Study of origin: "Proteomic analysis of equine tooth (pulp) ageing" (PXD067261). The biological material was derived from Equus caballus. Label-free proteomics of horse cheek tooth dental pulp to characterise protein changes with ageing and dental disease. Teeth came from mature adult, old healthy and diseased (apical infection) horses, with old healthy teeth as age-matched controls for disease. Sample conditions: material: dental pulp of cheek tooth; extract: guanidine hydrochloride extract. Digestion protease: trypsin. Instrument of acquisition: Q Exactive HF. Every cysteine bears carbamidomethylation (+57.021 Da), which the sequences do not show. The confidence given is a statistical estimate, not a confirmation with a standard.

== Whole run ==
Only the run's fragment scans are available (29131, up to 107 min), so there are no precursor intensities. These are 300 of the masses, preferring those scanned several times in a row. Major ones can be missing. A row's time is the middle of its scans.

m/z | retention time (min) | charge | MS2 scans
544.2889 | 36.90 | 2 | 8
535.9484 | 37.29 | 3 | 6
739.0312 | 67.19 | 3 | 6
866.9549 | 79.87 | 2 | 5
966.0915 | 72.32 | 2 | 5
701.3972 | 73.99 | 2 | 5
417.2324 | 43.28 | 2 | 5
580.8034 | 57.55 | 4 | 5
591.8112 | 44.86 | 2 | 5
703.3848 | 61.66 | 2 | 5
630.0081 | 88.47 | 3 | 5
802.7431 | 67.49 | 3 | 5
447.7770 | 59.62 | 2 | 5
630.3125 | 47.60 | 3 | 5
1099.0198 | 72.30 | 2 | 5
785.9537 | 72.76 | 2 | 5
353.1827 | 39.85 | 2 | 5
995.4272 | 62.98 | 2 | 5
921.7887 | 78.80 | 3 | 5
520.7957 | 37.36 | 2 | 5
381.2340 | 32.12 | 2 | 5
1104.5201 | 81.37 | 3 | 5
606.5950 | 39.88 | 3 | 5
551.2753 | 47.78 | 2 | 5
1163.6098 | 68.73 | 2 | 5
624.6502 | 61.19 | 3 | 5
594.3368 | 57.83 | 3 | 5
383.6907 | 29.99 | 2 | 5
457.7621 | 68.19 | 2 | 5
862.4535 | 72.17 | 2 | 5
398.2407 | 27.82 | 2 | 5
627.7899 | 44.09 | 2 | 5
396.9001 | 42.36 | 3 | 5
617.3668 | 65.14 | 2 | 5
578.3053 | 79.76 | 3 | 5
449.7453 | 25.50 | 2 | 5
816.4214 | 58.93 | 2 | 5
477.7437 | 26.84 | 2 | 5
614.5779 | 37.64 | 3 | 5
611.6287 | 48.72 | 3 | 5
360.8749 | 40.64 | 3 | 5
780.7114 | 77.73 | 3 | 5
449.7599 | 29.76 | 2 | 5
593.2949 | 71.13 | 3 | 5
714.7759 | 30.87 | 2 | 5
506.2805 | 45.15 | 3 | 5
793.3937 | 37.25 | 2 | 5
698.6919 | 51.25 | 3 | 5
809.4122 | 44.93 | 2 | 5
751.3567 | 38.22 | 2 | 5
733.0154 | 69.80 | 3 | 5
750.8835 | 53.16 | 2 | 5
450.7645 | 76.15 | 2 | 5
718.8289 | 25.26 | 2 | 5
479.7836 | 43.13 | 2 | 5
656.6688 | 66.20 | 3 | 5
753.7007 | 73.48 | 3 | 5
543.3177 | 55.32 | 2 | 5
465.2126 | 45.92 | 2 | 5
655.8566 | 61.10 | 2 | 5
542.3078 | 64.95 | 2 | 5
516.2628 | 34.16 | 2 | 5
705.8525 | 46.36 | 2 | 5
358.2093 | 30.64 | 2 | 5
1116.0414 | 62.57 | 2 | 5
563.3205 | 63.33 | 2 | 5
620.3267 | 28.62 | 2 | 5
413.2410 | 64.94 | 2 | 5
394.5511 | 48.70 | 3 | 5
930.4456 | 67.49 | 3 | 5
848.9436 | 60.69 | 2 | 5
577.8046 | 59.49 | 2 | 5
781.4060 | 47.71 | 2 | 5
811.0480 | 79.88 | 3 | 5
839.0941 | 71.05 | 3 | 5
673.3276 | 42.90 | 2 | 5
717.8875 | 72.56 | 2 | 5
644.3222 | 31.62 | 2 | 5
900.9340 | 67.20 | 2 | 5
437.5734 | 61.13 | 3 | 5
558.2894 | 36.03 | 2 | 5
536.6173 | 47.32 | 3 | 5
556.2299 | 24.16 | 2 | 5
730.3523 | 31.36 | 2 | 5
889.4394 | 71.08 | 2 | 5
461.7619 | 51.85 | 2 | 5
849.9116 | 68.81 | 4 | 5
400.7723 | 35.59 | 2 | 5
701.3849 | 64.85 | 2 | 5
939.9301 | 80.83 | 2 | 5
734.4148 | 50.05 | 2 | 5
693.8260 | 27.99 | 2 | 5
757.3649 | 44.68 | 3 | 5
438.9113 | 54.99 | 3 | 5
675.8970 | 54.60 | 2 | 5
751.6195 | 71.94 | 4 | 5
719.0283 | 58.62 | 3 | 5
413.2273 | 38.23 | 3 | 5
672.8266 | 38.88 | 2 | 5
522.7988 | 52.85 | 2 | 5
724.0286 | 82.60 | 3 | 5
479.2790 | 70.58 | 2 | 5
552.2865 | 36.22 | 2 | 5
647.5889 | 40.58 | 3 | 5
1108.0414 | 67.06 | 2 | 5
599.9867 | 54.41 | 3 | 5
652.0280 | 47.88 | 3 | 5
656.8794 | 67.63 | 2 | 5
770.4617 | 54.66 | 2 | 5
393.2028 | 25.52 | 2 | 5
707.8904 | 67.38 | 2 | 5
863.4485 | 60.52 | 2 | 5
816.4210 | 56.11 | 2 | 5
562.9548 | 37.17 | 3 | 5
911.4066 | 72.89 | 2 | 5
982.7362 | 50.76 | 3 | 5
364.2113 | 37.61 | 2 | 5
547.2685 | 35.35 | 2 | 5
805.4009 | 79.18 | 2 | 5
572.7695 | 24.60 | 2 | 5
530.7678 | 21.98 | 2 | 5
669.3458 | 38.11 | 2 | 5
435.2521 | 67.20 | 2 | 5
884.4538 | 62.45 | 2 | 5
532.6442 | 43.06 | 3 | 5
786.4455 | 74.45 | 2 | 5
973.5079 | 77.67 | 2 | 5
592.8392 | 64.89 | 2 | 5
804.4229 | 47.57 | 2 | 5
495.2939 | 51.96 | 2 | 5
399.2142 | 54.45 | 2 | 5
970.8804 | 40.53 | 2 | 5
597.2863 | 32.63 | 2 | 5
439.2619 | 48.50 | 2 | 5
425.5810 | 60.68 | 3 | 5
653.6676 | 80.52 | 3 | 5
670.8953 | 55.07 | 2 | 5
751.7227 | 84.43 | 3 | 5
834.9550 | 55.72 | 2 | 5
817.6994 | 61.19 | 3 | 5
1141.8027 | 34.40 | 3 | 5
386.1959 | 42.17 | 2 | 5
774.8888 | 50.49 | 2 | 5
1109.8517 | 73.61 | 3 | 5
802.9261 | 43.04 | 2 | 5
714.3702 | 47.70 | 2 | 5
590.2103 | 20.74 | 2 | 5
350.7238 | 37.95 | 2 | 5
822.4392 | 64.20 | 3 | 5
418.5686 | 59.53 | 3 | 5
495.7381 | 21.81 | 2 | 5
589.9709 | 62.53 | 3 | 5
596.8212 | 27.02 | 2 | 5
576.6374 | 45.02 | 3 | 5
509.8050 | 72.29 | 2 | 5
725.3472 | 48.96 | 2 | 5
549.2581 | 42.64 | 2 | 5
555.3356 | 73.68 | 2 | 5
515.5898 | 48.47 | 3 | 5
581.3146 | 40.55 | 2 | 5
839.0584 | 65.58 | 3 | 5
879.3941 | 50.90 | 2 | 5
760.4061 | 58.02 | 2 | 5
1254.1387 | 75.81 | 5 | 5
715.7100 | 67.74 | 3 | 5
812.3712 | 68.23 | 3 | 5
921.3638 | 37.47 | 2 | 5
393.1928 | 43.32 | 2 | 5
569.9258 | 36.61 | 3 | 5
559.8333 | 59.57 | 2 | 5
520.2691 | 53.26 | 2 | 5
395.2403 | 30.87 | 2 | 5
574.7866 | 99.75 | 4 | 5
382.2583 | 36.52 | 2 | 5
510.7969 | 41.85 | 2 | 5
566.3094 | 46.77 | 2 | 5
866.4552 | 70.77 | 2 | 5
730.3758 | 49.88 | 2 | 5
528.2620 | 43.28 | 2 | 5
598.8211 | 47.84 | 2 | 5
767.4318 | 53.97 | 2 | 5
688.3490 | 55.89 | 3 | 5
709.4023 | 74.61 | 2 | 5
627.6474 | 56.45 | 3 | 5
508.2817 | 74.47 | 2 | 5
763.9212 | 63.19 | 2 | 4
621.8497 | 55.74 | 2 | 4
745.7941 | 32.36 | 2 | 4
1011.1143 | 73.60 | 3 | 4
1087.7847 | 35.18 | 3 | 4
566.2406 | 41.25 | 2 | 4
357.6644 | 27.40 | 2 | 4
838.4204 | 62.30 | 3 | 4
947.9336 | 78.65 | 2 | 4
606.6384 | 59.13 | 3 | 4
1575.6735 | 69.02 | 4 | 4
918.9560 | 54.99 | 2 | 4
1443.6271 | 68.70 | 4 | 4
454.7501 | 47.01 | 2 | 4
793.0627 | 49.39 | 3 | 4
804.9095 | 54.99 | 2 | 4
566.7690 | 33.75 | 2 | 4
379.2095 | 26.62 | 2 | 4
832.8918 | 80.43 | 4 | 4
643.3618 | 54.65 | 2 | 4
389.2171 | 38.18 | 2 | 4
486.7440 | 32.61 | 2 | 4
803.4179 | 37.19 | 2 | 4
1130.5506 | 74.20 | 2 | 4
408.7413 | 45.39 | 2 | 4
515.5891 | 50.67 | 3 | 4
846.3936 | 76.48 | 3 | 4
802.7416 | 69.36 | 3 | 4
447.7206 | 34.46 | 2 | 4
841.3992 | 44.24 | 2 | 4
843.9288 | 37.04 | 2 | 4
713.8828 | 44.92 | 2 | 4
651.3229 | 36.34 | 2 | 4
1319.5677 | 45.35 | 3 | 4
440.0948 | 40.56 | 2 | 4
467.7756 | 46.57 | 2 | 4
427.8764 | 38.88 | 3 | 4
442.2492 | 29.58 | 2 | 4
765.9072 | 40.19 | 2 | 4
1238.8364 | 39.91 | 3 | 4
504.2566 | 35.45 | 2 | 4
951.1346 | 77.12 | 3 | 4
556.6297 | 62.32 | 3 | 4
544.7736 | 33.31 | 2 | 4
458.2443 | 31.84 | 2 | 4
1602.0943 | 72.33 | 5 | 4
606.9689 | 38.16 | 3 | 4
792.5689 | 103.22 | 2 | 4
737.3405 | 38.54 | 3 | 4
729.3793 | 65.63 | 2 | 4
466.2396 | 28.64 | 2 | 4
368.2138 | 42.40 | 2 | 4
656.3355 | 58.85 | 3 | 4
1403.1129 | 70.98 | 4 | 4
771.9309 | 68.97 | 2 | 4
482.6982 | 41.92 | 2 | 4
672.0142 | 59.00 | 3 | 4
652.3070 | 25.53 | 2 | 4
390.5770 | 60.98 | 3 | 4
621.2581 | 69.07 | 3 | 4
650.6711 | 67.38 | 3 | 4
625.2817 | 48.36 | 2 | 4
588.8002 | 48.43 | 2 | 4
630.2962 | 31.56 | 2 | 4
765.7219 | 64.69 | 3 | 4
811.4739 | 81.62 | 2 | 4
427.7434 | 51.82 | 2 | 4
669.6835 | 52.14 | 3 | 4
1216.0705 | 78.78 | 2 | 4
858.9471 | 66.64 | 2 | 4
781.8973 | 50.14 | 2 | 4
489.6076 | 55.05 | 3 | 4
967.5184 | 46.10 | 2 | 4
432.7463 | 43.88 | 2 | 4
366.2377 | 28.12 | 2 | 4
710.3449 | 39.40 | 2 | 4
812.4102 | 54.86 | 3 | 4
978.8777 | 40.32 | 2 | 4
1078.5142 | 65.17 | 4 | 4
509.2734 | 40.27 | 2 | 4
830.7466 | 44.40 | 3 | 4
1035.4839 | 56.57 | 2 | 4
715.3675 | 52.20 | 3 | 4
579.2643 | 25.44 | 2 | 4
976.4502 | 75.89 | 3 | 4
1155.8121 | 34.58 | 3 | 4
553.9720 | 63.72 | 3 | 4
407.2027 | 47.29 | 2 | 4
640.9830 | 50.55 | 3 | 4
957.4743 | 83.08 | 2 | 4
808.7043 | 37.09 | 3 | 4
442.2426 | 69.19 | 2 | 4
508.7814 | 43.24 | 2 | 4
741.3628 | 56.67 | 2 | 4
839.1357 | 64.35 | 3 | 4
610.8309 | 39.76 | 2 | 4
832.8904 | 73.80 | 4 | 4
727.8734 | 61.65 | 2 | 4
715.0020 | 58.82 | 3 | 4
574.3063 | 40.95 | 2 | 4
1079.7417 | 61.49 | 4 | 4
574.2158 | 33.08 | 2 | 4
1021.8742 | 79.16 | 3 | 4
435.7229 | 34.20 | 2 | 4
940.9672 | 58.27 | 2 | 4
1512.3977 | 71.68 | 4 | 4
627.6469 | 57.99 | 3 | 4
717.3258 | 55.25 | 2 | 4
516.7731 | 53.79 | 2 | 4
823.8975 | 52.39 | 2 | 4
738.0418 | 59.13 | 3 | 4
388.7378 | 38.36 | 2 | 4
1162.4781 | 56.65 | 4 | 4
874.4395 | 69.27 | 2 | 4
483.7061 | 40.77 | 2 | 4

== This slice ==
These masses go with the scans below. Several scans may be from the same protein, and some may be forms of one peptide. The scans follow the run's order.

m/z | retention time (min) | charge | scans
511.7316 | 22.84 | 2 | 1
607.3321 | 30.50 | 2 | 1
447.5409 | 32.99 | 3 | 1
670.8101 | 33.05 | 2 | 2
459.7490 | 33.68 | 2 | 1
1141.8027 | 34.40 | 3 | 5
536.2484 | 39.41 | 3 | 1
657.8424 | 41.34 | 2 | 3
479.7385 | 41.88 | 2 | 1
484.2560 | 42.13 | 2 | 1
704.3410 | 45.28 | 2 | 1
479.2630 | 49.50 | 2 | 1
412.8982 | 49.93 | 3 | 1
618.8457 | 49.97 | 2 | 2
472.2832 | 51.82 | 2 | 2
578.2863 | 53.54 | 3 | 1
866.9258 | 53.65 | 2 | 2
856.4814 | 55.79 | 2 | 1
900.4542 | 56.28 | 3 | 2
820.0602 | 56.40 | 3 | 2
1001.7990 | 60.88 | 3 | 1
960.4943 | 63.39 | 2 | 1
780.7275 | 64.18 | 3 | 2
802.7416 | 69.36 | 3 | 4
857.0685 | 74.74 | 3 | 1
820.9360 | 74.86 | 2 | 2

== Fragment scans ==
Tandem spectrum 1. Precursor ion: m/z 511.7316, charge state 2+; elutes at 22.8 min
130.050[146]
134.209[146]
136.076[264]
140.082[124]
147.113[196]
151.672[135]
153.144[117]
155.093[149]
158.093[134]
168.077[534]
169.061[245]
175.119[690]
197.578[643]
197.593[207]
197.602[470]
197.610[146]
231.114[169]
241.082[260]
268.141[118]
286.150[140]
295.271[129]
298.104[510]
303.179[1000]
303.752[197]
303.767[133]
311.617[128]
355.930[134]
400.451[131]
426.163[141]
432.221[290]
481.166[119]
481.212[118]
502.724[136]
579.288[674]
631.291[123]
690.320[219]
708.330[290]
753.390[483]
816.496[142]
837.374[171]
Sequence: QGEEFEQR (very high)
From: Adenylate kinase isoenzyme 1 (AK1, A0A3Q2IFY3)
Peak annotations:
130.050[146] [unassigned]
134.209[146] [unassigned]
136.076[264] [unassigned]
140.082[124] [unassigned]
147.113[196] [unassigned]
151.672[135] [unassigned]
153.144[117] [unassigned]
155.093[149] [unassigned]
158.093[134] [a2]
168.077[534] [b2-H2O]
169.061[245] [b2-NH3]
175.119[690] [y1]
197.578[643] [unassigned]
197.593[207] [unassigned]
197.602[470] [unassigned]
197.610[146] [unassigned]
231.114[169] [unassigned]
241.082[260] [unassigned]
268.141[118] [unassigned]
286.150[140] [y2-NH3]
295.271[129] [unassigned]
298.104[510] [b3-NH3]
303.179[1000] [y2]
303.752[197] [unassigned]
303.767[133] [unassigned]
311.617[128] [unassigned]
355.930[134] [unassigned]
400.451[131] [unassigned]
426.163[141] [b4-H2O]
432.221[290] [y3]
481.166[119] [unassigned]
481.212[118] [unassigned]
502.724[136] [p-H2O^2]
579.288[674] [y4]
631.291[123] [unassigned]
690.320[219] [y5-H2O]
708.330[290] [y5]
753.390[483] [unassigned]
816.496[142] [unassigned]
837.374[171] [y6]

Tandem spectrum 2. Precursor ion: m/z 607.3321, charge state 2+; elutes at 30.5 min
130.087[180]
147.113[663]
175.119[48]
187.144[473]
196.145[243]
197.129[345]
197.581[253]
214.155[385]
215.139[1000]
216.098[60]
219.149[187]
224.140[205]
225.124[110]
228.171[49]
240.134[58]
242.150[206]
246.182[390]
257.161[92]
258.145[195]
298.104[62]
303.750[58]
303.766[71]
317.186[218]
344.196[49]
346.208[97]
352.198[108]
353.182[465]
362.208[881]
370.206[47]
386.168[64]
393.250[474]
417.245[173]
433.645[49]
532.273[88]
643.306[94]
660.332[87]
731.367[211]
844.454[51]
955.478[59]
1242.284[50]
Sequence: QLQLAQDAAQK (very high)
From: Plectin (PLEC, A0A5F5PQE5)
Peak annotations:
130.087[180] [y1-NH3]
147.113[663] [y1]
175.119[48] [unassigned]
187.144[473] [unassigned]
196.145[243] [unassigned]
197.129[345] [unassigned]
197.581[253] [unassigned]
214.155[385] [a2]
215.139[1000] [unassigned]
216.098[60] [unassigned]
219.149[187] [unassigned]
224.140[205] [b2-H2O]
225.124[110] [b2-NH3]
228.171[49] [unassigned]
240.134[58] [unassigned]
242.150[206] [b2]
246.182[390] [unassigned]
257.161[92] [y2-H2O]
258.145[195] [y2-NH3]
298.104[62] [unassigned]
303.750[58] [unassigned]
303.766[71] [unassigned]
317.186[218] [unassigned]
344.196[49] [unassigned]
346.208[97] [y3]
352.198[108] [b3-H2O]
353.182[465] [b3-NH3]
362.208[881] [unassigned]
370.206[47] [b3]
386.168[64] [int. AQDA]
393.250[474] [unassigned]
417.245[173] [y4]
433.645[49] [unassigned]
532.273[88] [y5]
643.306[94] [y6-NH3]
660.332[87] [y6]
731.367[211] [y7]
844.454[51] [y8]
955.478[59] [y9-NH3]
1242.284[50] [unassigned]

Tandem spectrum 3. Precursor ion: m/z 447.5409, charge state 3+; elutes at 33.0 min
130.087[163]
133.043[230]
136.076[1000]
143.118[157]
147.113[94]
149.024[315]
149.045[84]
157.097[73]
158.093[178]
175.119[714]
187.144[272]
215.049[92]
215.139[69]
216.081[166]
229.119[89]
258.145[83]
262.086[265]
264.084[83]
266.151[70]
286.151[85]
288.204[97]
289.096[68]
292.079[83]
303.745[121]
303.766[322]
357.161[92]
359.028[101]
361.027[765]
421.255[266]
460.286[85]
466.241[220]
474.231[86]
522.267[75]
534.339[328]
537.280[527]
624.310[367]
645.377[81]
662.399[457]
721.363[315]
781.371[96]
Sequence: ITCMNPSAYQR (very high)
From: Versican core protein (VCAN, A0A5F5PVK6)
Peak annotations:
130.087[163] [unassigned]
133.043[230] [imm. C(cam)]
136.076[1000] [imm. Y]
143.118[157] [unassigned]
147.113[94] [unassigned]
149.024[315] [unassigned]
149.045[84] [unassigned]
157.097[73] [unassigned]
158.093[178] [y1-NH3]
175.119[714] [y1]
187.144[272] [a2]
215.049[92] [unassigned]
215.139[69] [b2]
216.081[166] [unassigned]
229.119[89] [unassigned]
258.145[83] [unassigned]
262.086[265] [int. TC]
264.084[83] [int. CM-CO]
266.151[70] [unassigned]
286.151[85] [y2-NH3]
288.204[97] [unassigned]
289.096[68] [unassigned]
292.079[83] [int. CM]
303.745[121] [unassigned]
303.766[322] [unassigned]
357.161[92] [b3-H2O]
359.028[101] [unassigned]
361.027[765] [unassigned]
421.255[266] [unassigned]
460.286[85] [unassigned]
466.241[220] [y3]
474.231[86] [unassigned]
522.267[75] [unassigned]
534.339[328] [unassigned]
537.280[527] [y4]
624.310[367] [y5]
645.377[81] [unassigned]
662.399[457] [unassigned]
721.363[315] [y6]
781.371[96] [unassigned]

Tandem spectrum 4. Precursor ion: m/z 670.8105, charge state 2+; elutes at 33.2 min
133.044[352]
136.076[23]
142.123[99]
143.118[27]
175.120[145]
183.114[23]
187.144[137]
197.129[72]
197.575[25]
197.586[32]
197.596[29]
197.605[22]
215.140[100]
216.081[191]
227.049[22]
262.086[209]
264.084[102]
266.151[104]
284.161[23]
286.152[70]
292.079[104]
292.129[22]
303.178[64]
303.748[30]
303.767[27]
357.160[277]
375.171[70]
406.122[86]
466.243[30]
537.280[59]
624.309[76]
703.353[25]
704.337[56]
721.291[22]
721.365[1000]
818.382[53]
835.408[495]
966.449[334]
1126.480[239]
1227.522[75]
The same neutral mass as scan 3, at another charge and at about the same time. Recurring here: scan 3's b2, y1, y3, y4, y5 and y6.
Sequence: ITCMNPSAYQR (very high)
From: Versican core protein (VCAN, A0A5F5PVK6)
Peak annotations:
133.044[352] [imm. C(cam)]
136.076[23] [imm. Y]
142.123[99] [unassigned]
143.118[27] [unassigned]
175.120[145] [y1]
183.114[23] [unassigned]
187.144[137] [a2]
197.129[72] [b2-H2O]
197.575[25] [unassigned]
197.586[32] [unassigned]
197.596[29] [unassigned]
197.605[22] [unassigned]
215.140[100] [b2]
216.081[191] [unassigned]
227.049[22] [unassigned]
262.086[209] [int. TC]
264.084[102] [int. CM-CO]
266.151[104] [unassigned]
284.161[23] [unassigned]
286.152[70] [y2-NH3]
292.079[104] [int. CM]
292.129[22] [int. YQ]
303.178[64] [y2]
303.748[30] [unassigned]
303.767[27] [unassigned]
357.160[277] [b3-H2O]
375.171[70] [b3]
406.122[86] [int. CMN]
466.243[30] [y3]
537.280[59] [y4]
624.309[76] [y5]
703.353[25] [y6-H2O]
704.337[56] [y6-NH3]
721.291[22] [unassigned]
721.365[1000] [y6]
818.382[53] [y7-NH3]
835.408[495] [y7]
966.449[334] [y8]
1126.480[239] [y9]
1227.522[75] [y10]

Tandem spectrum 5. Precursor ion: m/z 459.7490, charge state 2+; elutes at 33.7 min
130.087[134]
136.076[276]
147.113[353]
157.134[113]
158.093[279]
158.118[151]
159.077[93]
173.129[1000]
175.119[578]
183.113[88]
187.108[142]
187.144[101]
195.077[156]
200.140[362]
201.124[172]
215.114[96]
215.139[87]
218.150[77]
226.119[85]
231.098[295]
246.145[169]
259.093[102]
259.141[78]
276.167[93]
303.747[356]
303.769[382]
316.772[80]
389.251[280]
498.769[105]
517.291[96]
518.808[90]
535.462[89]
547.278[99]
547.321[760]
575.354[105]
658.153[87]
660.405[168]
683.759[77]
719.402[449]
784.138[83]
Sequence: EELSALTR (very high)
From: Synemin (SYNM, A0A9L0S1K2)
Peak annotations:
130.087[134] [unassigned]
136.076[276] [unassigned]
147.113[353] [unassigned]
157.134[113] [unassigned]
158.093[279] [y1-NH3]
158.118[151] [unassigned]
159.077[93] [unassigned]
173.129[1000] [unassigned]
175.119[578] [y1]
183.113[88] [unassigned]
187.108[142] [unassigned]
187.144[101] [unassigned]
195.077[156] [unassigned]
200.140[362] [unassigned]
201.124[172] [unassigned]
215.114[96] [unassigned]
215.139[87] [unassigned]
218.150[77] [unassigned]
226.119[85] [unassigned]
231.098[295] [a2]
246.145[169] [unassigned]
259.093[102] [b2]
259.141[78] [y2-NH3]
276.167[93] [y2]
303.747[356] [unassigned]
303.769[382] [unassigned]
316.772[80] [unassigned]
389.251[280] [y3]
498.769[105] [unassigned]
517.291[96] [unassigned]
518.808[90] [unassigned]
535.462[89] [unassigned]
547.278[99] [unassigned]
547.321[760] [y5]
575.354[105] [unassigned]
658.153[87] [unassigned]
660.405[168] [y6]
683.759[77] [unassigned]
719.402[449] [unassigned]
784.138[83] [unassigned]

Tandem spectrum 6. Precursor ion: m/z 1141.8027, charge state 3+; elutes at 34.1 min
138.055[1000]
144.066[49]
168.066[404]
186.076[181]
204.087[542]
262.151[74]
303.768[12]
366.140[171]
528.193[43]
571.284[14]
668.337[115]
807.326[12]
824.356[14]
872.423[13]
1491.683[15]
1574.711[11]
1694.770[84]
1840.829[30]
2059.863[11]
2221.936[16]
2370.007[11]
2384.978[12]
Sequence: FEN(HexNAc4Hex6Fuc1)QTGFPPPDSR picked at isotope +1 (high)
From: Versican core protein (VCAN, A0A5F5PVK6)
Peak annotations:
138.055[1000] [HexNAc fragment oxonium]
144.066[49] [HexNAc fragment oxonium]
168.066[404] [HexNAc-2H2O oxonium]
186.076[181] [HexNAc-H2O oxonium]
204.087[542] [HexNAc oxonium]
262.151[74] [y2]
303.768[12] [unassigned]
366.140[171] [HexHexNAc oxonium]
528.193[43] [Hex2HexNAc oxonium]
571.284[14] [y5]
668.337[115] [y6]
807.326[12] [b7-NH3]
824.356[14] [b7]
872.423[13] [y8]
1491.683[15] [Y0]
1574.711[11] [unassigned]
1694.770[84] [Y1]
1840.829[30] [Y1+Fuc]
2059.863[11] [unassigned]
2221.936[16] [Y4]
2370.007[11] [unassigned]
2384.978[12] [unassigned]

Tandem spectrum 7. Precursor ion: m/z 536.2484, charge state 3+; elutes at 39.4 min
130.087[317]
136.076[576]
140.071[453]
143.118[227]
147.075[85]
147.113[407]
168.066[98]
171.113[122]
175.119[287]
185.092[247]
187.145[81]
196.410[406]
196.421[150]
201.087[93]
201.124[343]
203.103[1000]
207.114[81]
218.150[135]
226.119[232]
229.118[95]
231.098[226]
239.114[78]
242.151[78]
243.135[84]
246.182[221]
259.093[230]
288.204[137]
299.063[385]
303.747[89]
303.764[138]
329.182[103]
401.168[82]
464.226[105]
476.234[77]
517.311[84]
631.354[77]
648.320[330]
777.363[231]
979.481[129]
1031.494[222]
Sequence: VEDGVGCLETAEEAK (very high)
From: Myosin-9 (MYH9, F6X485)
Peak annotations:
130.087[317] [y1-NH3]
136.076[576] [unassigned]
140.071[453] [unassigned]
143.118[227] [unassigned]
147.075[85] [unassigned]
147.113[407] [y1]
168.066[98] [unassigned]
171.113[122] [unassigned]
175.119[287] [unassigned]
185.092[247] [unassigned]
187.145[81] [unassigned]
196.410[406] [unassigned]
196.421[150] [unassigned]
201.087[93] [unassigned]
201.124[343] [a2]
203.103[1000] [unassigned]
207.114[81] [unassigned]
218.150[135] [y2]
226.119[232] [unassigned]
229.118[95] [b2]
231.098[226] [unassigned]
239.114[78] [unassigned]
242.151[78] [unassigned]
243.135[84] [unassigned]
246.182[221] [unassigned]
259.093[230] [unassigned]
288.204[137] [unassigned]
299.063[385] [unassigned]
303.747[89] [unassigned]
303.764[138] [unassigned]
329.182[103] [y3-H2O]
401.168[82] [b4]
464.226[105] [unassigned]
476.234[77] [y4]
517.311[84] [unassigned]
631.354[77] [unassigned]
648.320[330] [y6]
777.363[231] [y7]
979.481[129] [unassigned]
1031.494[222] [unassigned]

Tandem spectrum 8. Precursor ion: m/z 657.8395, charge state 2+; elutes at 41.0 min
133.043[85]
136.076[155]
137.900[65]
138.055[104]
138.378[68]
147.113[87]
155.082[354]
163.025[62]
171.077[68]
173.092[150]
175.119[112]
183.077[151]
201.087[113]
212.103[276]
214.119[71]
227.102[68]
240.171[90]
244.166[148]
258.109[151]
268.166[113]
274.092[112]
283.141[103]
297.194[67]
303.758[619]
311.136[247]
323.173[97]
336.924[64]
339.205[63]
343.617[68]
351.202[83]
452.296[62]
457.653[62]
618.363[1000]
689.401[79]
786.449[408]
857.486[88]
Sequence: EAGAEAPAPGIGFK (very high)
From: Synemin (SYNM, A0A9L0S1K2)
Peak annotations:
133.043[85] [unassigned]
136.076[155] [unassigned]
137.900[65] [unassigned]
138.055[104] [unassigned]
138.378[68] [unassigned]
147.113[87] [y1]
155.082[354] [int. PG]
163.025[62] [unassigned]
171.077[68] [unassigned]
173.092[150] [a2]
175.119[112] [unassigned]
183.077[151] [b2-H2O]
201.087[113] [b2]
212.103[276] [unassigned]
214.119[71] [unassigned]
227.102[68] [unassigned]
240.171[90] [unassigned]
244.166[148] [unassigned]
258.109[151] [b3]
268.166[113] [int. PGI]
274.092[112] [unassigned]
283.141[103] [unassigned]
297.194[67] [unassigned]
303.758[619] [unassigned]
311.136[247] [b4-H2O]
323.173[97] [int. PAPG]
336.924[64] [unassigned]
339.205[63] [int. APGI]
343.617[68] [unassigned]
351.202[83] [y3]
452.296[62] [unassigned]
457.653[62] [unassigned]
618.363[1000] [y6]
689.401[79] [y7]
786.449[408] [y8]
857.486[88] [y9]

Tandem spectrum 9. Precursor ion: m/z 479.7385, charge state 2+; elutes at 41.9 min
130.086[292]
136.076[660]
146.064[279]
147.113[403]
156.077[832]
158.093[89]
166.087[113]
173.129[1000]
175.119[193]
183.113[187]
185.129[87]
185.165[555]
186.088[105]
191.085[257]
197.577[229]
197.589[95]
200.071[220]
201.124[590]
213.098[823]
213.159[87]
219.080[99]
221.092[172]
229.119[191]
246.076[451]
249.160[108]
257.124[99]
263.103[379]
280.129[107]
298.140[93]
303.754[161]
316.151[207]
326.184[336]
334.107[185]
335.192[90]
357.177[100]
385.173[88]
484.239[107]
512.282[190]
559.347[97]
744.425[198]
Sequence: MSDLSVIGH (very high)
From: Versican core protein (VCAN, A0A5F5PVK6)
Peak annotations:
130.086[292] [unassigned]
136.076[660] [unassigned]
146.064[279] [unassigned]
147.113[403] [unassigned]
156.077[832] [y1]
158.093[89] [unassigned]
166.087[113] [unassigned]
173.129[1000] [unassigned]
175.119[193] [unassigned]
183.113[187] [unassigned]
185.129[87] [unassigned]
185.165[555] [unassigned]
186.088[105] [unassigned]
191.085[257] [a2]
197.577[229] [unassigned]
197.589[95] [unassigned]
200.071[220] [unassigned]
201.124[590] [unassigned]
213.098[823] [y2]
213.159[87] [unassigned]
219.080[99] [b2]
221.092[172] [unassigned]
229.119[191] [unassigned]
246.076[451] [unassigned]
249.160[108] [unassigned]
257.124[99] [unassigned]
263.103[379] [unassigned]
280.129[107] [unassigned]
298.140[93] [int. SDL-H2O]
303.754[161] [unassigned]
316.151[207] [int. SDL]
326.184[336] [y3]
334.107[185] [b3]
335.192[90] [unassigned]
357.177[100] [unassigned]
385.173[88] [unassigned]
484.239[107] [unassigned]
512.282[190] [y5]
559.347[97] [unassigned]
744.425[198] [unassigned]

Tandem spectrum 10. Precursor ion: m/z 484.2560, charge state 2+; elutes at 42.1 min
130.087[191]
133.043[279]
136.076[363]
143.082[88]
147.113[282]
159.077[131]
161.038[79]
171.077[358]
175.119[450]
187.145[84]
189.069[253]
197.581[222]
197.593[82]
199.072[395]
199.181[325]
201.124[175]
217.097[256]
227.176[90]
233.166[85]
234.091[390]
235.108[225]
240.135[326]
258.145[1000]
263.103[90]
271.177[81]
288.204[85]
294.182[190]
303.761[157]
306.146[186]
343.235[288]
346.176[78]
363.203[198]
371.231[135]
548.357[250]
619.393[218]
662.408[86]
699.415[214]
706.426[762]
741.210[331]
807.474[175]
Sequence: CTSAFLLR (very high)
From: Biliverdin reductase B (BLVRB, F7D2D9)
Peak annotations:
130.087[191] [unassigned]
133.043[279] [a1]
136.076[363] [unassigned]
143.082[88] [unassigned]
147.113[282] [unassigned]
159.077[131] [unassigned]
161.038[79] [unassigned]
171.077[358] [unassigned]
175.119[450] [y1]
187.145[84] [unassigned]
189.069[253] [unassigned]
197.581[222] [unassigned]
197.593[82] [unassigned]
199.072[395] [unassigned]
199.181[325] [unassigned]
201.124[175] [unassigned]
217.097[256] [unassigned]
227.176[90] [unassigned]
233.166[85] [unassigned]
234.091[390] [a2]
235.108[225] [unassigned]
240.135[326] [unassigned]
258.145[1000] [unassigned]
263.103[90] [unassigned]
271.177[81] [y2-NH3]
288.204[85] [y2]
294.182[190] [unassigned]
303.761[157] [unassigned]
306.146[186] [int. SAF]
343.235[288] [unassigned]
346.176[78] [unassigned]
363.203[198] [unassigned]
371.231[135] [unassigned]
548.357[250] [y4]
619.393[218] [y5]
662.408[86] [unassigned]
699.415[214] [unassigned]
706.426[762] [y6]
741.210[331] [unassigned]
807.474[175] [y7]

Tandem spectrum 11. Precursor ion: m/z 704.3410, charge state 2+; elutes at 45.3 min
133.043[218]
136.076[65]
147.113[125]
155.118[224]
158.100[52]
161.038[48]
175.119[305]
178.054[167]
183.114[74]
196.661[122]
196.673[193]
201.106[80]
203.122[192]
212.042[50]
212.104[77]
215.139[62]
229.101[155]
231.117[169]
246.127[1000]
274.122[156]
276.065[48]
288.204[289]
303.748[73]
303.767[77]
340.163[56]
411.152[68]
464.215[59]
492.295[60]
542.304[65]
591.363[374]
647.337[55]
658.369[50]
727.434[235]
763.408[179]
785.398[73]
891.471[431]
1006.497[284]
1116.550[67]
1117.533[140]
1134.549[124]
Sequence: CLQDGAGDVAFVR (very high)
From: Transferrin (TF, F6PKE1)
Peak annotations:
133.043[218] [a1]
136.076[65] [unassigned]
147.113[125] [unassigned]
155.118[224] [unassigned]
158.100[52] [unassigned]
161.038[48] [unassigned]
175.119[305] [y1]
178.054[167] [unassigned]
183.114[74] [unassigned]
196.661[122] [unassigned]
196.673[193] [unassigned]
201.106[80] [unassigned]
203.122[192] [unassigned]
212.042[50] [unassigned]
212.104[77] [unassigned]
215.139[62] [unassigned]
229.101[155] [unassigned]
231.117[169] [unassigned]
246.127[1000] [a2]
274.122[156] [b2]
276.065[48] [unassigned]
288.204[289] [unassigned]
303.748[73] [unassigned]
303.767[77] [unassigned]
340.163[56] [unassigned]
411.152[68] [unassigned]
464.215[59] [unassigned]
492.295[60] [y4]
542.304[65] [unassigned]
591.363[374] [y5]
647.337[55] [unassigned]
658.369[50] [unassigned]
727.434[235] [unassigned]
763.408[179] [y7]
785.398[73] [unassigned]
891.471[431] [y9]
1006.497[284] [y10]
1116.550[67] [y11-H2O]
1117.533[140] [y11-NH3]
1134.549[124] [y11]

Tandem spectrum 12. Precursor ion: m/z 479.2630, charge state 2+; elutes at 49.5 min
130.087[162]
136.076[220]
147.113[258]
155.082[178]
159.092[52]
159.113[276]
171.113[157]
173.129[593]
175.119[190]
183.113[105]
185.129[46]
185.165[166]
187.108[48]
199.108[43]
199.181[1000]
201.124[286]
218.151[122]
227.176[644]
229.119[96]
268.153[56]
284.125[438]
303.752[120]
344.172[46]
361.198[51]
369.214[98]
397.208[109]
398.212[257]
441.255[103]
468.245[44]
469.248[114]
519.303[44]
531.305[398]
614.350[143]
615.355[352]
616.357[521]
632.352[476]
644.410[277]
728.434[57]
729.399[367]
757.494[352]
Sequence: IDPTGIWR (very high)
From: Synemin (SYNM, A0A9L0S1K2)
Peak annotations:
130.087[162] [unassigned]
136.076[220] [unassigned]
147.113[258] [unassigned]
155.082[178] [unassigned]
159.092[52] [imm. W]
159.113[276] [unassigned]
171.113[157] [unassigned]
173.129[593] [unassigned]
175.119[190] [y1]
183.113[105] [unassigned]
185.129[46] [unassigned]
185.165[166] [unassigned]
187.108[48] [unassigned]
199.108[43] [unassigned]
199.181[1000] [unassigned]
201.124[286] [a2]
218.151[122] [unassigned]
227.176[644] [unassigned]
229.119[96] [b2]
268.153[56] [unassigned]
284.125[438] [unassigned]
303.752[120] [unassigned]
344.172[46] [y2-NH3]
361.198[51] [y2]
369.214[98] [int. PTGI]
397.208[109] [unassigned]
398.212[257] [unassigned]
441.255[103] [unassigned]
468.245[44] [unassigned]
469.248[114] [unassigned]
519.303[44] [unassigned]
531.305[398] [y4]
614.350[143] [unassigned]
615.355[352] [unassigned]
616.357[521] [unassigned]
632.352[476] [y5]
644.410[277] [unassigned]
728.434[57] [unassigned]
729.399[367] [y6]
757.494[352] [unassigned]

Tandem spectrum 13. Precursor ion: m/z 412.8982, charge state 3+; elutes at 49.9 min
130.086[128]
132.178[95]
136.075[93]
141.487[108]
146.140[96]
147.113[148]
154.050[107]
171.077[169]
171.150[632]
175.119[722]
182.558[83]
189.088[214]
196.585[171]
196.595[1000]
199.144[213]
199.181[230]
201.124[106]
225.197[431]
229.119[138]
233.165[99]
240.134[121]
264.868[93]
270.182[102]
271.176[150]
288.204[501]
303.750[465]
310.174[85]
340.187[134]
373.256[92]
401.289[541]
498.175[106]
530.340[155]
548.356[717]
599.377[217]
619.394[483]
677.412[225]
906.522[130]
Relative to scan 10, the neutral mass is about 269.18 Da heavier. The peaks in common include scan 10's y1, y2, y4 and y5.
Sequence: VVACTSAFLLR (very high)
From: Biliverdin reductase B (BLVRB, F7D2D9)
Peak annotations:
130.086[128] [unassigned]
132.178[95] [unassigned]
136.075[93] [unassigned]
141.487[108] [unassigned]
146.140[96] [unassigned]
147.113[148] [unassigned]
154.050[107] [unassigned]
171.077[169] [int. TS-H2O]
171.150[632] [a2]
175.119[722] [y1]
182.558[83] [unassigned]
189.088[214] [int. TS]
196.585[171] [unassigned]
196.595[1000] [unassigned]
199.144[213] [b2]
199.181[230] [unassigned]
201.124[106] [unassigned]
225.197[431] [unassigned]
229.119[138] [unassigned]
233.165[99] [unassigned]
240.134[121] [unassigned]
264.868[93] [unassigned]
270.182[102] [b3]
271.176[150] [y2-NH3]
288.204[501] [y2]
303.750[465] [unassigned]
310.174[85] [unassigned]
340.187[134] [unassigned]
373.256[92] [unassigned]
401.289[541] [y3]
498.175[106] [unassigned]
530.340[155] [unassigned]
548.356[717] [y4]
599.377[217] [unassigned]
619.394[483] [y5]
677.412[225] [unassigned]
906.522[130] [unassigned]

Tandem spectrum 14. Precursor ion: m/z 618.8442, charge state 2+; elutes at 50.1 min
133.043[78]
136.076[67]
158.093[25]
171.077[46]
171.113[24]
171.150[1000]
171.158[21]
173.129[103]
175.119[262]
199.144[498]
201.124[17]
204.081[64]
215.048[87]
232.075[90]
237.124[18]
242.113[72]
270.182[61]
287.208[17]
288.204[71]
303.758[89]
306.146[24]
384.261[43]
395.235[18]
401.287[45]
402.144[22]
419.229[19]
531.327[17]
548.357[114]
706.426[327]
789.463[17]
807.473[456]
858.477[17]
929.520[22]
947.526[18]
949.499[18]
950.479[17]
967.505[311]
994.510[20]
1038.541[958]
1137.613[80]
Same neutral mass as scan 13, at another charge and at about the same time. Recurring here: that scan's b2, b3, y1, y2, y3 and y4.
Sequence: VVACTSAFLLR (very high)
From: Biliverdin reductase B (BLVRB, F7D2D9)
Peak annotations:
133.043[78] [imm. C(cam)]
136.076[67] [unassigned]
158.093[25] [y1-NH3]
171.077[46] [unassigned]
171.113[24] [int. VA]
171.150[1000] [a2]
171.158[21] [unassigned]
173.129[103] [unassigned]
175.119[262] [y1]
199.144[498] [b2]
201.124[17] [unassigned]
204.081[64] [int. AC-CO]
215.048[87] [unassigned]
232.075[90] [int. AC]
237.124[18] [unassigned]
242.113[72] [unassigned]
270.182[61] [b3]
287.208[17] [unassigned]
288.204[71] [y2]
303.758[89] [unassigned]
306.146[24] [int. SAF]
384.261[43] [y3-NH3]
395.235[18] [y7-H2O^2]
401.287[45] [y3]
402.144[22] [unassigned]
419.229[19] [int. SAFL]
531.327[17] [y4-NH3]
548.357[114] [y4]
706.426[327] [y6]
789.463[17] [y7-H2O]
807.473[456] [y7]
858.477[17] [unassigned]
929.520[22] [unassigned]
947.526[18] [unassigned]
949.499[18] [unassigned]
950.479[17] [y8-NH3]
967.505[311] [y8]
994.510[20] [unassigned]
1038.541[958] [y9]
1137.613[80] [y10]

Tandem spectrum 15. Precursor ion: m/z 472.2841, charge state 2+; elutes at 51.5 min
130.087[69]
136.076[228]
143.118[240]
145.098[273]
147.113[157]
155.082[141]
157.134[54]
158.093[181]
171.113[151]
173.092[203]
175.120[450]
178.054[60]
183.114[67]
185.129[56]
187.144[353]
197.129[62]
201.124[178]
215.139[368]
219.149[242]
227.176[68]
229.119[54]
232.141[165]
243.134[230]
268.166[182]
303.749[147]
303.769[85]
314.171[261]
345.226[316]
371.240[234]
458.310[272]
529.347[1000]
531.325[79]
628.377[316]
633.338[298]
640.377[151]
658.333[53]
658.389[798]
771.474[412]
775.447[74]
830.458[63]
Sequence: ATLEALLGR (very high)
From: Synemin (SYNM, A0A9L0S1K2)
Peak annotations:
130.087[69] [unassigned]
136.076[228] [unassigned]
143.118[240] [int. LG-CO]
145.098[273] [a2]
147.113[157] [unassigned]
155.082[141] [b2-H2O]
157.134[54] [int. AL-CO]
158.093[181] [y1-NH3]
171.113[151] [int. LG]
173.092[203] [b2]
175.120[450] [y1]
178.054[60] [unassigned]
183.114[67] [unassigned]
185.129[56] [int. AL]
187.144[353] [int. TL-CO]
197.129[62] [int. TL-H2O]
201.124[178] [unassigned]
215.139[368] [int. TL]
219.149[242] [unassigned]
227.176[68] [int. LL]
229.119[54] [unassigned]
232.141[165] [y2]
243.134[230] [int. LE]
268.166[182] [b3-H2O]
303.749[147] [unassigned]
303.769[85] [unassigned]
314.171[261] [int. LEA]
345.226[316] [y3]
371.240[234] [unassigned]
458.310[272] [y4]
529.347[1000] [y5]
531.325[79] [unassigned]
628.377[316] [unassigned]
633.338[298] [unassigned]
640.377[151] [y6-H2O]
658.333[53] [unassigned]
658.389[798] [y6]
771.474[412] [y7]
775.447[74] [unassigned]
830.458[63] [unassigned]

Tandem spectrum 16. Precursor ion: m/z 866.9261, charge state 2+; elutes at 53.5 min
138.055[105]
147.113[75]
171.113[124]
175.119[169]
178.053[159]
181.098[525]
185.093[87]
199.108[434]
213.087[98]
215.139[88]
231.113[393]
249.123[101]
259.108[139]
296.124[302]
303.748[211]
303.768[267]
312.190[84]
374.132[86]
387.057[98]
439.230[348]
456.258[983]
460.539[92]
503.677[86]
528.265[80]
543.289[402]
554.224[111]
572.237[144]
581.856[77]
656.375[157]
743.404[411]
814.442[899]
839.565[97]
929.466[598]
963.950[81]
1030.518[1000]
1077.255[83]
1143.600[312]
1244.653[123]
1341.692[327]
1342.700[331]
Sequence: EFDPTITDASLSPPSR (very high)
From: Caldesmon 1 (CALD1, A0A3Q2HWP2)
Peak annotations:
138.055[105] [unassigned]
147.113[75] [unassigned]
171.113[124] [int. PT-CO]
175.119[169] [y1]
178.053[159] [unassigned]
181.098[525] [int. PT-H2O]
185.093[87] [int. SP]
199.108[434] [int. PT]
213.087[98] [int. DP]
215.139[88] [int. TI]
231.113[393] [unassigned]
249.123[101] [a2]
259.108[139] [b2-H2O]
296.124[302] [unassigned]
303.748[211] [unassigned]
303.768[267] [unassigned]
312.190[84] [int. PTI]
374.132[86] [b3-H2O]
387.057[98] [unassigned]
439.230[348] [y4-NH3]
456.258[983] [y4]
460.539[92] [unassigned]
503.677[86] [unassigned]
528.265[80] [int. PTITD]
543.289[402] [y5]
554.224[111] [unassigned]
572.237[144] [b5-H2O]
581.856[77] [unassigned]
656.375[157] [y6]
743.404[411] [y7]
814.442[899] [y8]
839.565[97] [unassigned]
929.466[598] [y9]
963.950[81] [unassigned]
1030.518[1000] [y10]
1077.255[83] [unassigned]
1143.600[312] [y11]
1244.653[123] [y12]
1341.692[327] [y13]
1342.700[331] [y13 13C]

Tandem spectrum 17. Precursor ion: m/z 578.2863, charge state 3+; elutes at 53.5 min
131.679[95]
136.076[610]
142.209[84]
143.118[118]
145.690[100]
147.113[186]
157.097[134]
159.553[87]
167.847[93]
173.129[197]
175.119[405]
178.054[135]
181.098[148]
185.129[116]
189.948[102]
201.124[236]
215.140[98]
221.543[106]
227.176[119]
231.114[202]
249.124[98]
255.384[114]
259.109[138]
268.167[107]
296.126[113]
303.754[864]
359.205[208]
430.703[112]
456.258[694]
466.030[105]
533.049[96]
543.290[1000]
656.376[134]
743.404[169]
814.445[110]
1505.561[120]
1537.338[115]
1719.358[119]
The same neutral mass as scan 16, at another charge and at about the same time. Recurring here: that scan's y1, y4, y5, y6, y7 and y8.
Sequence: EFDPTITDASLSPPSR (high)
From: Caldesmon 1 (CALD1, A0A3Q2HWP2)
Peak annotations:
131.679[95] [unassigned]
136.076[610] [unassigned]
142.209[84] [unassigned]
143.118[118] [unassigned]
145.690[100] [unassigned]
147.113[186] [unassigned]
157.097[134] [unassigned]
159.553[87] [unassigned]
167.847[93] [unassigned]
173.129[197] [unassigned]
175.119[405] [y1]
178.054[135] [unassigned]
181.098[148] [unassigned]
185.129[116] [unassigned]
189.948[102] [unassigned]
201.124[236] [unassigned]
215.140[98] [unassigned]
221.543[106] [unassigned]
227.176[119] [unassigned]
231.114[202] [unassigned]
249.124[98] [a2]
255.384[114] [unassigned]
259.109[138] [b2-H2O]
268.167[107] [unassigned]
296.126[113] [unassigned]
303.754[864] [unassigned]
359.205[208] [y3]
430.703[112] [unassigned]
456.258[694] [y4]
466.030[105] [unassigned]
533.049[96] [unassigned]
543.290[1000] [y5]
656.376[134] [y6]
743.404[169] [y7]
814.445[110] [y8]
1505.561[120] [unassigned]
1537.338[115] [unassigned]
1719.358[119] [unassigned]

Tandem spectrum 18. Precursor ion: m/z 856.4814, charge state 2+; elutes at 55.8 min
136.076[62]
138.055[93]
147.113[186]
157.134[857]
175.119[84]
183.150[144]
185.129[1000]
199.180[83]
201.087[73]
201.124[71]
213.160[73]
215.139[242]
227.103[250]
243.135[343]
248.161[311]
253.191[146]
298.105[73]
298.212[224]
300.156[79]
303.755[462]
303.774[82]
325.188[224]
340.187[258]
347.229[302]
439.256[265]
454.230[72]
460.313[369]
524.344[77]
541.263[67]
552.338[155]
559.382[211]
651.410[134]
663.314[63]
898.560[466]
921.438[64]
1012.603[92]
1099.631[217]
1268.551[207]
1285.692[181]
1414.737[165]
Sequence: ALLEGESNPEIVIVTK (very high)
From: Synemin (SYNM, A0A9L0S1K2)
Peak annotations:
136.076[62] [unassigned]
138.055[93] [unassigned]
147.113[186] [y1]
157.134[857] [a2]
175.119[84] [unassigned]
183.150[144] [unassigned]
185.129[1000] [b2]
199.180[83] [unassigned]
201.087[73] [unassigned]
201.124[71] [int. VT]
213.160[73] [int. IV]
215.139[242] [int. LE-CO]
227.103[250] [int. PE]
243.135[343] [int. LE]
248.161[311] [y2]
253.191[146] [unassigned]
298.105[73] [unassigned]
298.212[224] [b3]
300.156[79] [int. LEG]
303.755[462] [unassigned]
303.774[82] [unassigned]
325.188[224] [unassigned]
340.187[258] [int. PEI]
347.229[302] [y3]
439.256[265] [int. PEIV]
454.230[72] [int. NPEI]
460.313[369] [y4]
524.344[77] [unassigned]
541.263[67] [unassigned]
552.338[155] [int. PEIVI]
559.382[211] [y5]
651.410[134] [int. PEIVIV]
663.314[63] [unassigned]
898.560[466] [y8]
921.438[64] [unassigned]
1012.603[92] [y9]
1099.631[217] [y10]
1268.551[207] [unassigned]
1285.692[181] [y12]
1414.737[165] [y13]

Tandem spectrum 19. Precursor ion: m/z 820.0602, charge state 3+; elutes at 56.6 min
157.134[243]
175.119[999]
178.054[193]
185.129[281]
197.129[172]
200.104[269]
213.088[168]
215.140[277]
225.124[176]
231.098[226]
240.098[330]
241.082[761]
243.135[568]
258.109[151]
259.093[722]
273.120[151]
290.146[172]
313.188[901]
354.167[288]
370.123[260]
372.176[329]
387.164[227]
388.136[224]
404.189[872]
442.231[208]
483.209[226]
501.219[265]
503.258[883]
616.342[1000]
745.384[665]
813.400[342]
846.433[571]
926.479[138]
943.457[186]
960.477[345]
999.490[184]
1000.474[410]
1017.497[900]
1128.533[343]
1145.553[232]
Sequence: IAQLEEELEEEQGNTELVNDR (very high)
From: Myosin-9 (MYH9, F6X485)
Peak annotations:
157.134[243] [a2]
175.119[999] [y1]
178.054[193] [unassigned]
185.129[281] [b2]
197.129[172] [unassigned]
200.104[269] [int. AQ]
213.088[168] [int. TE-H2O]
215.140[277] [int. LE-CO]
225.124[176] [int. LE-H2O]
231.098[226] [int. TE]
240.098[330] [int. EQ-H2O]
241.082[761] [int. EE-H2O]
243.135[568] [int. LE]
258.109[151] [int. EQ]
259.093[722] [int. EE]
273.120[151] [y2-NH3]
290.146[172] [y2]
313.188[901] [b3]
354.167[288] [int. LEE-H2O]
370.123[260] [int. EEE-H2O]
372.176[329] [int. LEE]
387.164[227] [y3-NH3]
388.136[224] [int. EEE]
404.189[872] [y3]
442.231[208] [int. AQLE]
483.209[226] [unassigned]
501.219[265] [int. LEEE]
503.258[883] [y4]
616.342[1000] [y5]
745.384[665] [y6]
813.400[342] [b7]
846.433[571] [y7]
926.479[138] [b8]
943.457[186] [y8-NH3]
960.477[345] [y8]
999.490[184] [y9-H2O]
1000.474[410] [y9-NH3]
1017.497[900] [y9]
1128.533[343] [y10-NH3]
1145.553[232] [y10]

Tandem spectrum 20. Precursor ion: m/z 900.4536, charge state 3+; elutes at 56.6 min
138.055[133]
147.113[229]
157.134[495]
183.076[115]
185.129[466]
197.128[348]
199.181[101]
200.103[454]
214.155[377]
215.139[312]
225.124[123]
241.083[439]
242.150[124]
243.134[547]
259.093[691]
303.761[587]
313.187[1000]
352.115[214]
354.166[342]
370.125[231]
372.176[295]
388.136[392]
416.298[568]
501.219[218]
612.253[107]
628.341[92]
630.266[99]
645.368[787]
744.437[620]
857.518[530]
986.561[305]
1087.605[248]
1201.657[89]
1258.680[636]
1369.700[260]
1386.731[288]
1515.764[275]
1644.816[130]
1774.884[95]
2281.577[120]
Against scan 19, this peptide measures about 241.18 Da heavier. Shared peaks include scan 19's b2 and b3. Shifted by that mass: that scan's y1 to 416.298 (y3 here), y3 to 645.368 (y5 here), y4 to 744.437 (y6 here), y5 to 857.518 (y7 here), y6 to 986.561 (y8 here).
Sequence: IAQLEEELEEEQGNTELVNDRLK (very high)
From: Myosin-9 (MYH9, F6X485)
Peak annotations:
138.055[133] [unassigned]
147.113[229] [y1]
157.134[495] [a2]
183.076[115] [unassigned]
185.129[466] [b2]
197.128[348] [unassigned]
199.181[101] [unassigned]
200.103[454] [int. AQ]
214.155[377] [int. QL-CO]
215.139[312] [int. LE-CO]
225.124[123] [int. LE-H2O]
241.083[439] [int. EE-H2O]
242.150[124] [int. QL]
243.134[547] [int. LE]
259.093[691] [int. EE]
303.761[587] [unassigned]
313.187[1000] [b3]
352.115[214] [unassigned]
354.166[342] [int. LEE-H2O]
370.125[231] [int. EEE-H2O]
372.176[295] [int. LEE]
388.136[392] [int. EEE]
416.298[568] [y3]
501.219[218] [int. LEEE]
612.253[107] [unassigned]
628.341[92] [y5-NH3]
630.266[99] [unassigned]
645.368[787] [y5]
744.437[620] [y6]
857.518[530] [y7]
986.561[305] [y8]
1087.605[248] [y9]
1201.657[89] [y10]
1258.680[636] [y11]
1369.700[260] [y12-NH3]
1386.731[288] [y12]
1515.764[275] [y13]
1644.816[130] [y14]
1774.884[95] [unassigned]
2281.577[120] [unassigned]

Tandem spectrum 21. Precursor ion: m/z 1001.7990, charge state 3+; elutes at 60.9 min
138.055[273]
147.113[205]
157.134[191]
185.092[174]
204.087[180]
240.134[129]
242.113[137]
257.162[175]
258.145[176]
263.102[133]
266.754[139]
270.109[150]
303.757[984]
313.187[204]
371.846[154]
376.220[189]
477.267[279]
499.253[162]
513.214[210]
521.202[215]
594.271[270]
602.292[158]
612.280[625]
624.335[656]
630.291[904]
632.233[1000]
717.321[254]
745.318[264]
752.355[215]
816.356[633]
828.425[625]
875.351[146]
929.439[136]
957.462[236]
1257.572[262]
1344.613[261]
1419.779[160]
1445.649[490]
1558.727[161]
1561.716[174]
Sequence: MGPSSAVPGDSM(ox)QLAITSGNEEGFFTTQK (high)
From: Fibulin-1 (FBLN1, A0A5F5PHD4)
Peak annotations:
138.055[273] [unassigned]
147.113[205] [y1]
157.134[191] [unassigned]
185.092[174] [int. PS]
204.087[180] [unassigned]
240.134[129] [unassigned]
242.113[137] [int. GPS]
257.162[175] [y2-H2O]
258.145[176] [y2-NH3]
263.102[133] [unassigned]
266.754[139] [unassigned]
270.109[150] [int. PGD]
303.757[984] [unassigned]
313.187[204] [int. QLA]
371.846[154] [unassigned]
376.220[189] [y3]
477.267[279] [y4]
499.253[162] [unassigned]
513.214[210] [b6-H2O]
521.202[215] [unassigned]
594.271[270] [unassigned]
602.292[158] [unassigned]
612.280[625] [b7-H2O]
624.335[656] [y5]
630.291[904] [b7]
632.233[1000] [int. PGDSM(ox)Q]
717.321[254] [unassigned]
745.318[264] [unassigned]
752.355[215] [unassigned]
816.356[633] [unassigned]
828.425[625] [y7]
875.351[146] [unassigned]
929.439[136] [unassigned]
957.462[236] [y8]
1257.572[262] [y11]
1344.613[261] [y12]
1419.779[160] [unassigned]
1445.649[490] [b15]
1558.727[161] [b16]
1561.716[174] [unassigned]

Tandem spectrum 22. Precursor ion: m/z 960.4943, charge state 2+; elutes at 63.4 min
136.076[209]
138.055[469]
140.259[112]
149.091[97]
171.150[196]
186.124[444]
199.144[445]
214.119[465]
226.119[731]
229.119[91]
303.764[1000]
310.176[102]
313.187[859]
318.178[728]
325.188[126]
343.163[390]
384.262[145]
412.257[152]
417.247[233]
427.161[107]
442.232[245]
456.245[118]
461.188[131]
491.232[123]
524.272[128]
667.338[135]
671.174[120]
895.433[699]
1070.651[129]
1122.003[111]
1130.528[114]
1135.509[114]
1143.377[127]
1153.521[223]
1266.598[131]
Sequence: VVNVEIIEEPMSYVGGGK (very high)
From: Synemin (SYNM, A0A9L0S1K2)
Peak annotations:
136.076[209] [imm. Y]
138.055[469] [unassigned]
140.259[112] [unassigned]
149.091[97] [unassigned]
171.150[196] [a2]
186.124[444] [y2-H2O]
199.144[445] [b2]
214.119[465] [int. VN]
226.119[731] [unassigned]
229.119[91] [int. VE]
303.764[1000] [unassigned]
310.176[102] [unassigned]
313.187[859] [b3]
318.178[728] [y4]
325.188[126] [unassigned]
343.163[390] [int. NVE]
384.262[145] [a4]
412.257[152] [b4]
417.247[233] [y5]
427.161[107] [unassigned]
442.232[245] [int. VNVE]
456.245[118] [int. NVEI]
461.188[131] [unassigned]
491.232[123] [unassigned]
524.272[128] [b5-NH3]
667.338[135] [y7]
671.174[120] [unassigned]
895.433[699] [y9]
1070.651[129] [unassigned]
1122.003[111] [unassigned]
1130.528[114] [unassigned]
1135.509[114] [y11-H2O]
1143.377[127] [unassigned]
1153.521[223] [y11]
1266.598[131] [y12]

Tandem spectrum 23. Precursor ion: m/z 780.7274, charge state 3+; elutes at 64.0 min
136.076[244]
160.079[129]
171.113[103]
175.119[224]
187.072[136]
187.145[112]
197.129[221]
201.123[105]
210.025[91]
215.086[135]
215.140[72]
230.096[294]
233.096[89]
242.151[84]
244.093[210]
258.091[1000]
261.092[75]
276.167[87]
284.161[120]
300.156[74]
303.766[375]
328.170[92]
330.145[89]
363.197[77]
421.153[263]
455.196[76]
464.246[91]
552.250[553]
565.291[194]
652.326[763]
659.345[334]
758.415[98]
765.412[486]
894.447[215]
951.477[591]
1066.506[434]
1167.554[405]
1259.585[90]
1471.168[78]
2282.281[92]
Sequence: MTISTLVLGEGATDGEISTTSTR (very high)
From: Protein AMBP (AMBP, A0A5F5PEG5)
Peak annotations:
136.076[244] [unassigned]
160.079[129] [unassigned]
171.113[103] [int. LG]
175.119[224] [y1]
187.072[136] [int. GE]
187.145[112] [int. TI-CO]
197.129[221] [int. TI-H2O]
201.123[105] [int. IS]
210.025[91] [unassigned]
215.086[135] [b2-H2O]
215.140[72] [int. TI]
230.096[294] [unassigned]
233.096[89] [b2]
242.151[84] [unassigned]
244.093[210] [int. GEG]
258.091[1000] [unassigned]
261.092[75] [unassigned]
276.167[87] [y2]
284.161[120] [unassigned]
300.156[74] [int. LGE]
303.766[375] [unassigned]
328.170[92] [b3-H2O]
330.145[89] [unassigned]
363.197[77] [y3]
421.153[263] [unassigned]
455.196[76] [unassigned]
464.246[91] [y4]
552.250[553] [unassigned]
565.291[194] [y5]
652.326[763] [y6]
659.345[334] [unassigned]
758.415[98] [unassigned]
765.412[486] [y7]
894.447[215] [y8]
951.477[591] [y9]
1066.506[434] [y10]
1167.554[405] [y11]
1259.585[90] [unassigned]
1471.168[78] [unassigned]
2282.281[92] [unassigned]

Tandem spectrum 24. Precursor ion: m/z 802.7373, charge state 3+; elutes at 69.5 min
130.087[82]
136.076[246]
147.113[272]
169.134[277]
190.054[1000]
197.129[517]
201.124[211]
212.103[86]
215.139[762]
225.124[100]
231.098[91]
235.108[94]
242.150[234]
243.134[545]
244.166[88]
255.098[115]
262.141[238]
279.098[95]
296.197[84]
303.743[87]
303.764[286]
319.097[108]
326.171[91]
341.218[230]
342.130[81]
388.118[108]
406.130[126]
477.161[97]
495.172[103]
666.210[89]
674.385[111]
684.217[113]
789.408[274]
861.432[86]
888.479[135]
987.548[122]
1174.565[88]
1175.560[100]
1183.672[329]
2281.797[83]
Sequence: (ac)-M(ox)ESYDIIANQPVVVDNGSGVIK (high)
From: a variant or close relative of Alpha-centractin-like protein (K9K3P7)
Peak annotations:
130.087[82] [y1-NH3]
136.076[246] [imm. Y]
147.113[272] [y1]
169.134[277] [unassigned]
190.054[1000] [b1]
197.129[517] [unassigned]
201.124[211] [unassigned]
212.103[86] [unassigned]
215.139[762] [unassigned]
225.124[100] [unassigned]
231.098[91] [unassigned]
235.108[94] [unassigned]
242.150[234] [unassigned]
243.134[545] [unassigned]
244.166[88] [unassigned]
255.098[115] [b2-CH4SO]
262.141[238] [unassigned]
279.098[95] [unassigned]
296.197[84] [int. PVV]
303.743[87] [unassigned]
303.764[286] [unassigned]
319.097[108] [b2]
326.171[91] [unassigned]
341.218[230] [unassigned]
342.130[81] [b3-CH4SO]
388.118[108] [b3-H2O]
406.130[126] [b3]
477.161[97] [unassigned]
495.172[103] [int. ESYD]
666.210[89] [b5-H2O]
674.385[111] [y7]
684.217[113] [b5]
789.408[274] [y8]
861.432[86] [unassigned]
888.479[135] [y9]
987.548[122] [y10]
1174.565[88] [unassigned]
1175.560[100] [unassigned]
1183.672[329] [y12]
2281.797[83] [unassigned]

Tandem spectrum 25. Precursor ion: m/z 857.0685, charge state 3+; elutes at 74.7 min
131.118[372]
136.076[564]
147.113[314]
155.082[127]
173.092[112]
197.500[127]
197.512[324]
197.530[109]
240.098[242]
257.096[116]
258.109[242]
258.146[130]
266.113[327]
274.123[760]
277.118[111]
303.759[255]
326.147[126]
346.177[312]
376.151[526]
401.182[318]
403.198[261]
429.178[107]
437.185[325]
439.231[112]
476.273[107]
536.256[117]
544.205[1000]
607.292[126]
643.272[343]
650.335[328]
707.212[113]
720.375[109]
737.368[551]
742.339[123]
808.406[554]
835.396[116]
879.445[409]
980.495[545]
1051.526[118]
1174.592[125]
Sequence: unassigned

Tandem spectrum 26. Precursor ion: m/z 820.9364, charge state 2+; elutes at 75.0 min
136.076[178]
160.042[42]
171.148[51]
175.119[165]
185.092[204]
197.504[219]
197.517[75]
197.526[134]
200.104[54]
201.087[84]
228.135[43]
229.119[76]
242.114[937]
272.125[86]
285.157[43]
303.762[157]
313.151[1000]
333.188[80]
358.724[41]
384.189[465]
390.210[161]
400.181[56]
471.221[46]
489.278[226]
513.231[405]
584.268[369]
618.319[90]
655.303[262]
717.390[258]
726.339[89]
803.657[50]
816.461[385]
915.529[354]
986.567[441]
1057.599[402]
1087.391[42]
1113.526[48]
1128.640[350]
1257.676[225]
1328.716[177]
Sequence: (ac)-AAGAAEAAAVVVEVGSAR (very high)
From: Glutaredoxin 3 (GLRX3, A0A9L0TUL0)
Peak annotations:
136.076[178] [unassigned]
160.042[42] [unassigned]
171.148[51] [unassigned]
175.119[165] [y1]
185.092[204] [b2]
197.504[219] [unassigned]
197.517[75] [unassigned]
197.526[134] [unassigned]
200.104[54] [int. AGA]
201.087[84] [int. AE]
228.135[43] [unassigned]
229.119[76] [int. VE]
242.114[937] [b3]
272.125[86] [int. AAE]
285.157[43] [a4]
303.762[157] [unassigned]
313.151[1000] [b4]
333.188[80] [y3]
358.724[41] [unassigned]
384.189[465] [b5]
390.210[161] [y4]
400.181[56] [unassigned]
471.221[46] [unassigned]
489.278[226] [y5]
513.231[405] [b6]
584.268[369] [b7]
618.319[90] [y6]
655.303[262] [b8]
717.390[258] [y7]
726.339[89] [b9]
803.657[50] [unassigned]
816.461[385] [y8]
915.529[354] [y9]
986.567[441] [y10]
1057.599[402] [y11]
1087.391[42] [unassigned]
1113.526[48] [unassigned]
1128.640[350] [y12]
1257.676[225] [y13]
1328.716[177] [y14]

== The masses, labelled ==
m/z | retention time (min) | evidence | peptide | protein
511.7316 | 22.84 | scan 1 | QGEEFEQR | AK1
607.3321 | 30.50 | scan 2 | QLQLAQDAAQK | PLEC
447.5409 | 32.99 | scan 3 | ITCMNPSAYQR | VCAN
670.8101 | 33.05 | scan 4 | ITCMNPSAYQR | VCAN
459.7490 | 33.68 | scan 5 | EELSALTR | SYNM
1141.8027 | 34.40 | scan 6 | FEN(HexNAc4Hex6Fuc1)QTGFPPPDSR picked at isotope +1 | VCAN
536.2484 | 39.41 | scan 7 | VEDGVGCLETAEEAK | MYH9
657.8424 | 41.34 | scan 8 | EAGAEAPAPGIGFK | SYNM
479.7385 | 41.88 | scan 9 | MSDLSVIGH | VCAN
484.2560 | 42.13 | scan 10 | CTSAFLLR | BLVRB
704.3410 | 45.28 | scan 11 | CLQDGAGDVAFVR | Transferrin (F6PKE1)
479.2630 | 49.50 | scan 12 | IDPTGIWR | SYNM
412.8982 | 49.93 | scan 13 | VVACTSAFLLR | BLVRB
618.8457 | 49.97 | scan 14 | VVACTSAFLLR | BLVRB
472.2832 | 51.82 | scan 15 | ATLEALLGR | SYNM
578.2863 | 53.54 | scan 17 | EFDPTITDASLSPPSR | CALD1
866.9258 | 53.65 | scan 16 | EFDPTITDASLSPPSR | CALD1
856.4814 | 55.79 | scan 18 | ALLEGESNPEIVIVTK | SYNM
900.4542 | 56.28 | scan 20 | IAQLEEELEEEQGNTELVNDRLK | MYH9
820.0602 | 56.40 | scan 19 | IAQLEEELEEEQGNTELVNDR | MYH9
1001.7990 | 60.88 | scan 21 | MGPSSAVPGDSM(ox)QLAITSGNEEGFFTTQK | FBLN1
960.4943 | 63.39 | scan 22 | VVNVEIIEEPMSYVGGGK | SYNM
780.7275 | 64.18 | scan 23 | MTISTLVLGEGATDGEISTTSTR | AMBP
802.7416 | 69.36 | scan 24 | (ac)-M(ox)ESYDIIANQPVVVDNGSGVIK | a variant or close relative of Alpha-centractin-like protein (K9K3P7)
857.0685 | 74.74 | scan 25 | unknown | -
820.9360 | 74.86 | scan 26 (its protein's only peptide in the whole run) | (ac)-AAGAAEAAAVVVEVGSAR | GLRX3 (rests on one peptide)

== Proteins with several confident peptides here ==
- Scans 3, 4, 6 and 9: 3 peptides of Versican core protein (VCAN, A0A5F5PVK6). These scans cover residues 329-341, 1348-1356 and 3354-3364 of its 3400 residues.
- Scans 5, 8, 12, 15, 18 and 22: 6 peptides of Synemin (SYNM, A0A9L0S1K2). These scans cover residues 128-136, 313-328, 743-760, 965-972, 1052-1065 and 1127-1134 of its 1568 residues.
- Scans 7, 19 and 20: 3 peptides of Myosin-9 (MYH9, F6X485). These scans cover residues 1394-1408 and 1752-1774 of its 1981 residues.
- Scans 10, 13 and 14: 2 peptides of Biliverdin reductase B (BLVRB, F7D2D9). These scans cover residues 122-132 of its 223 residues.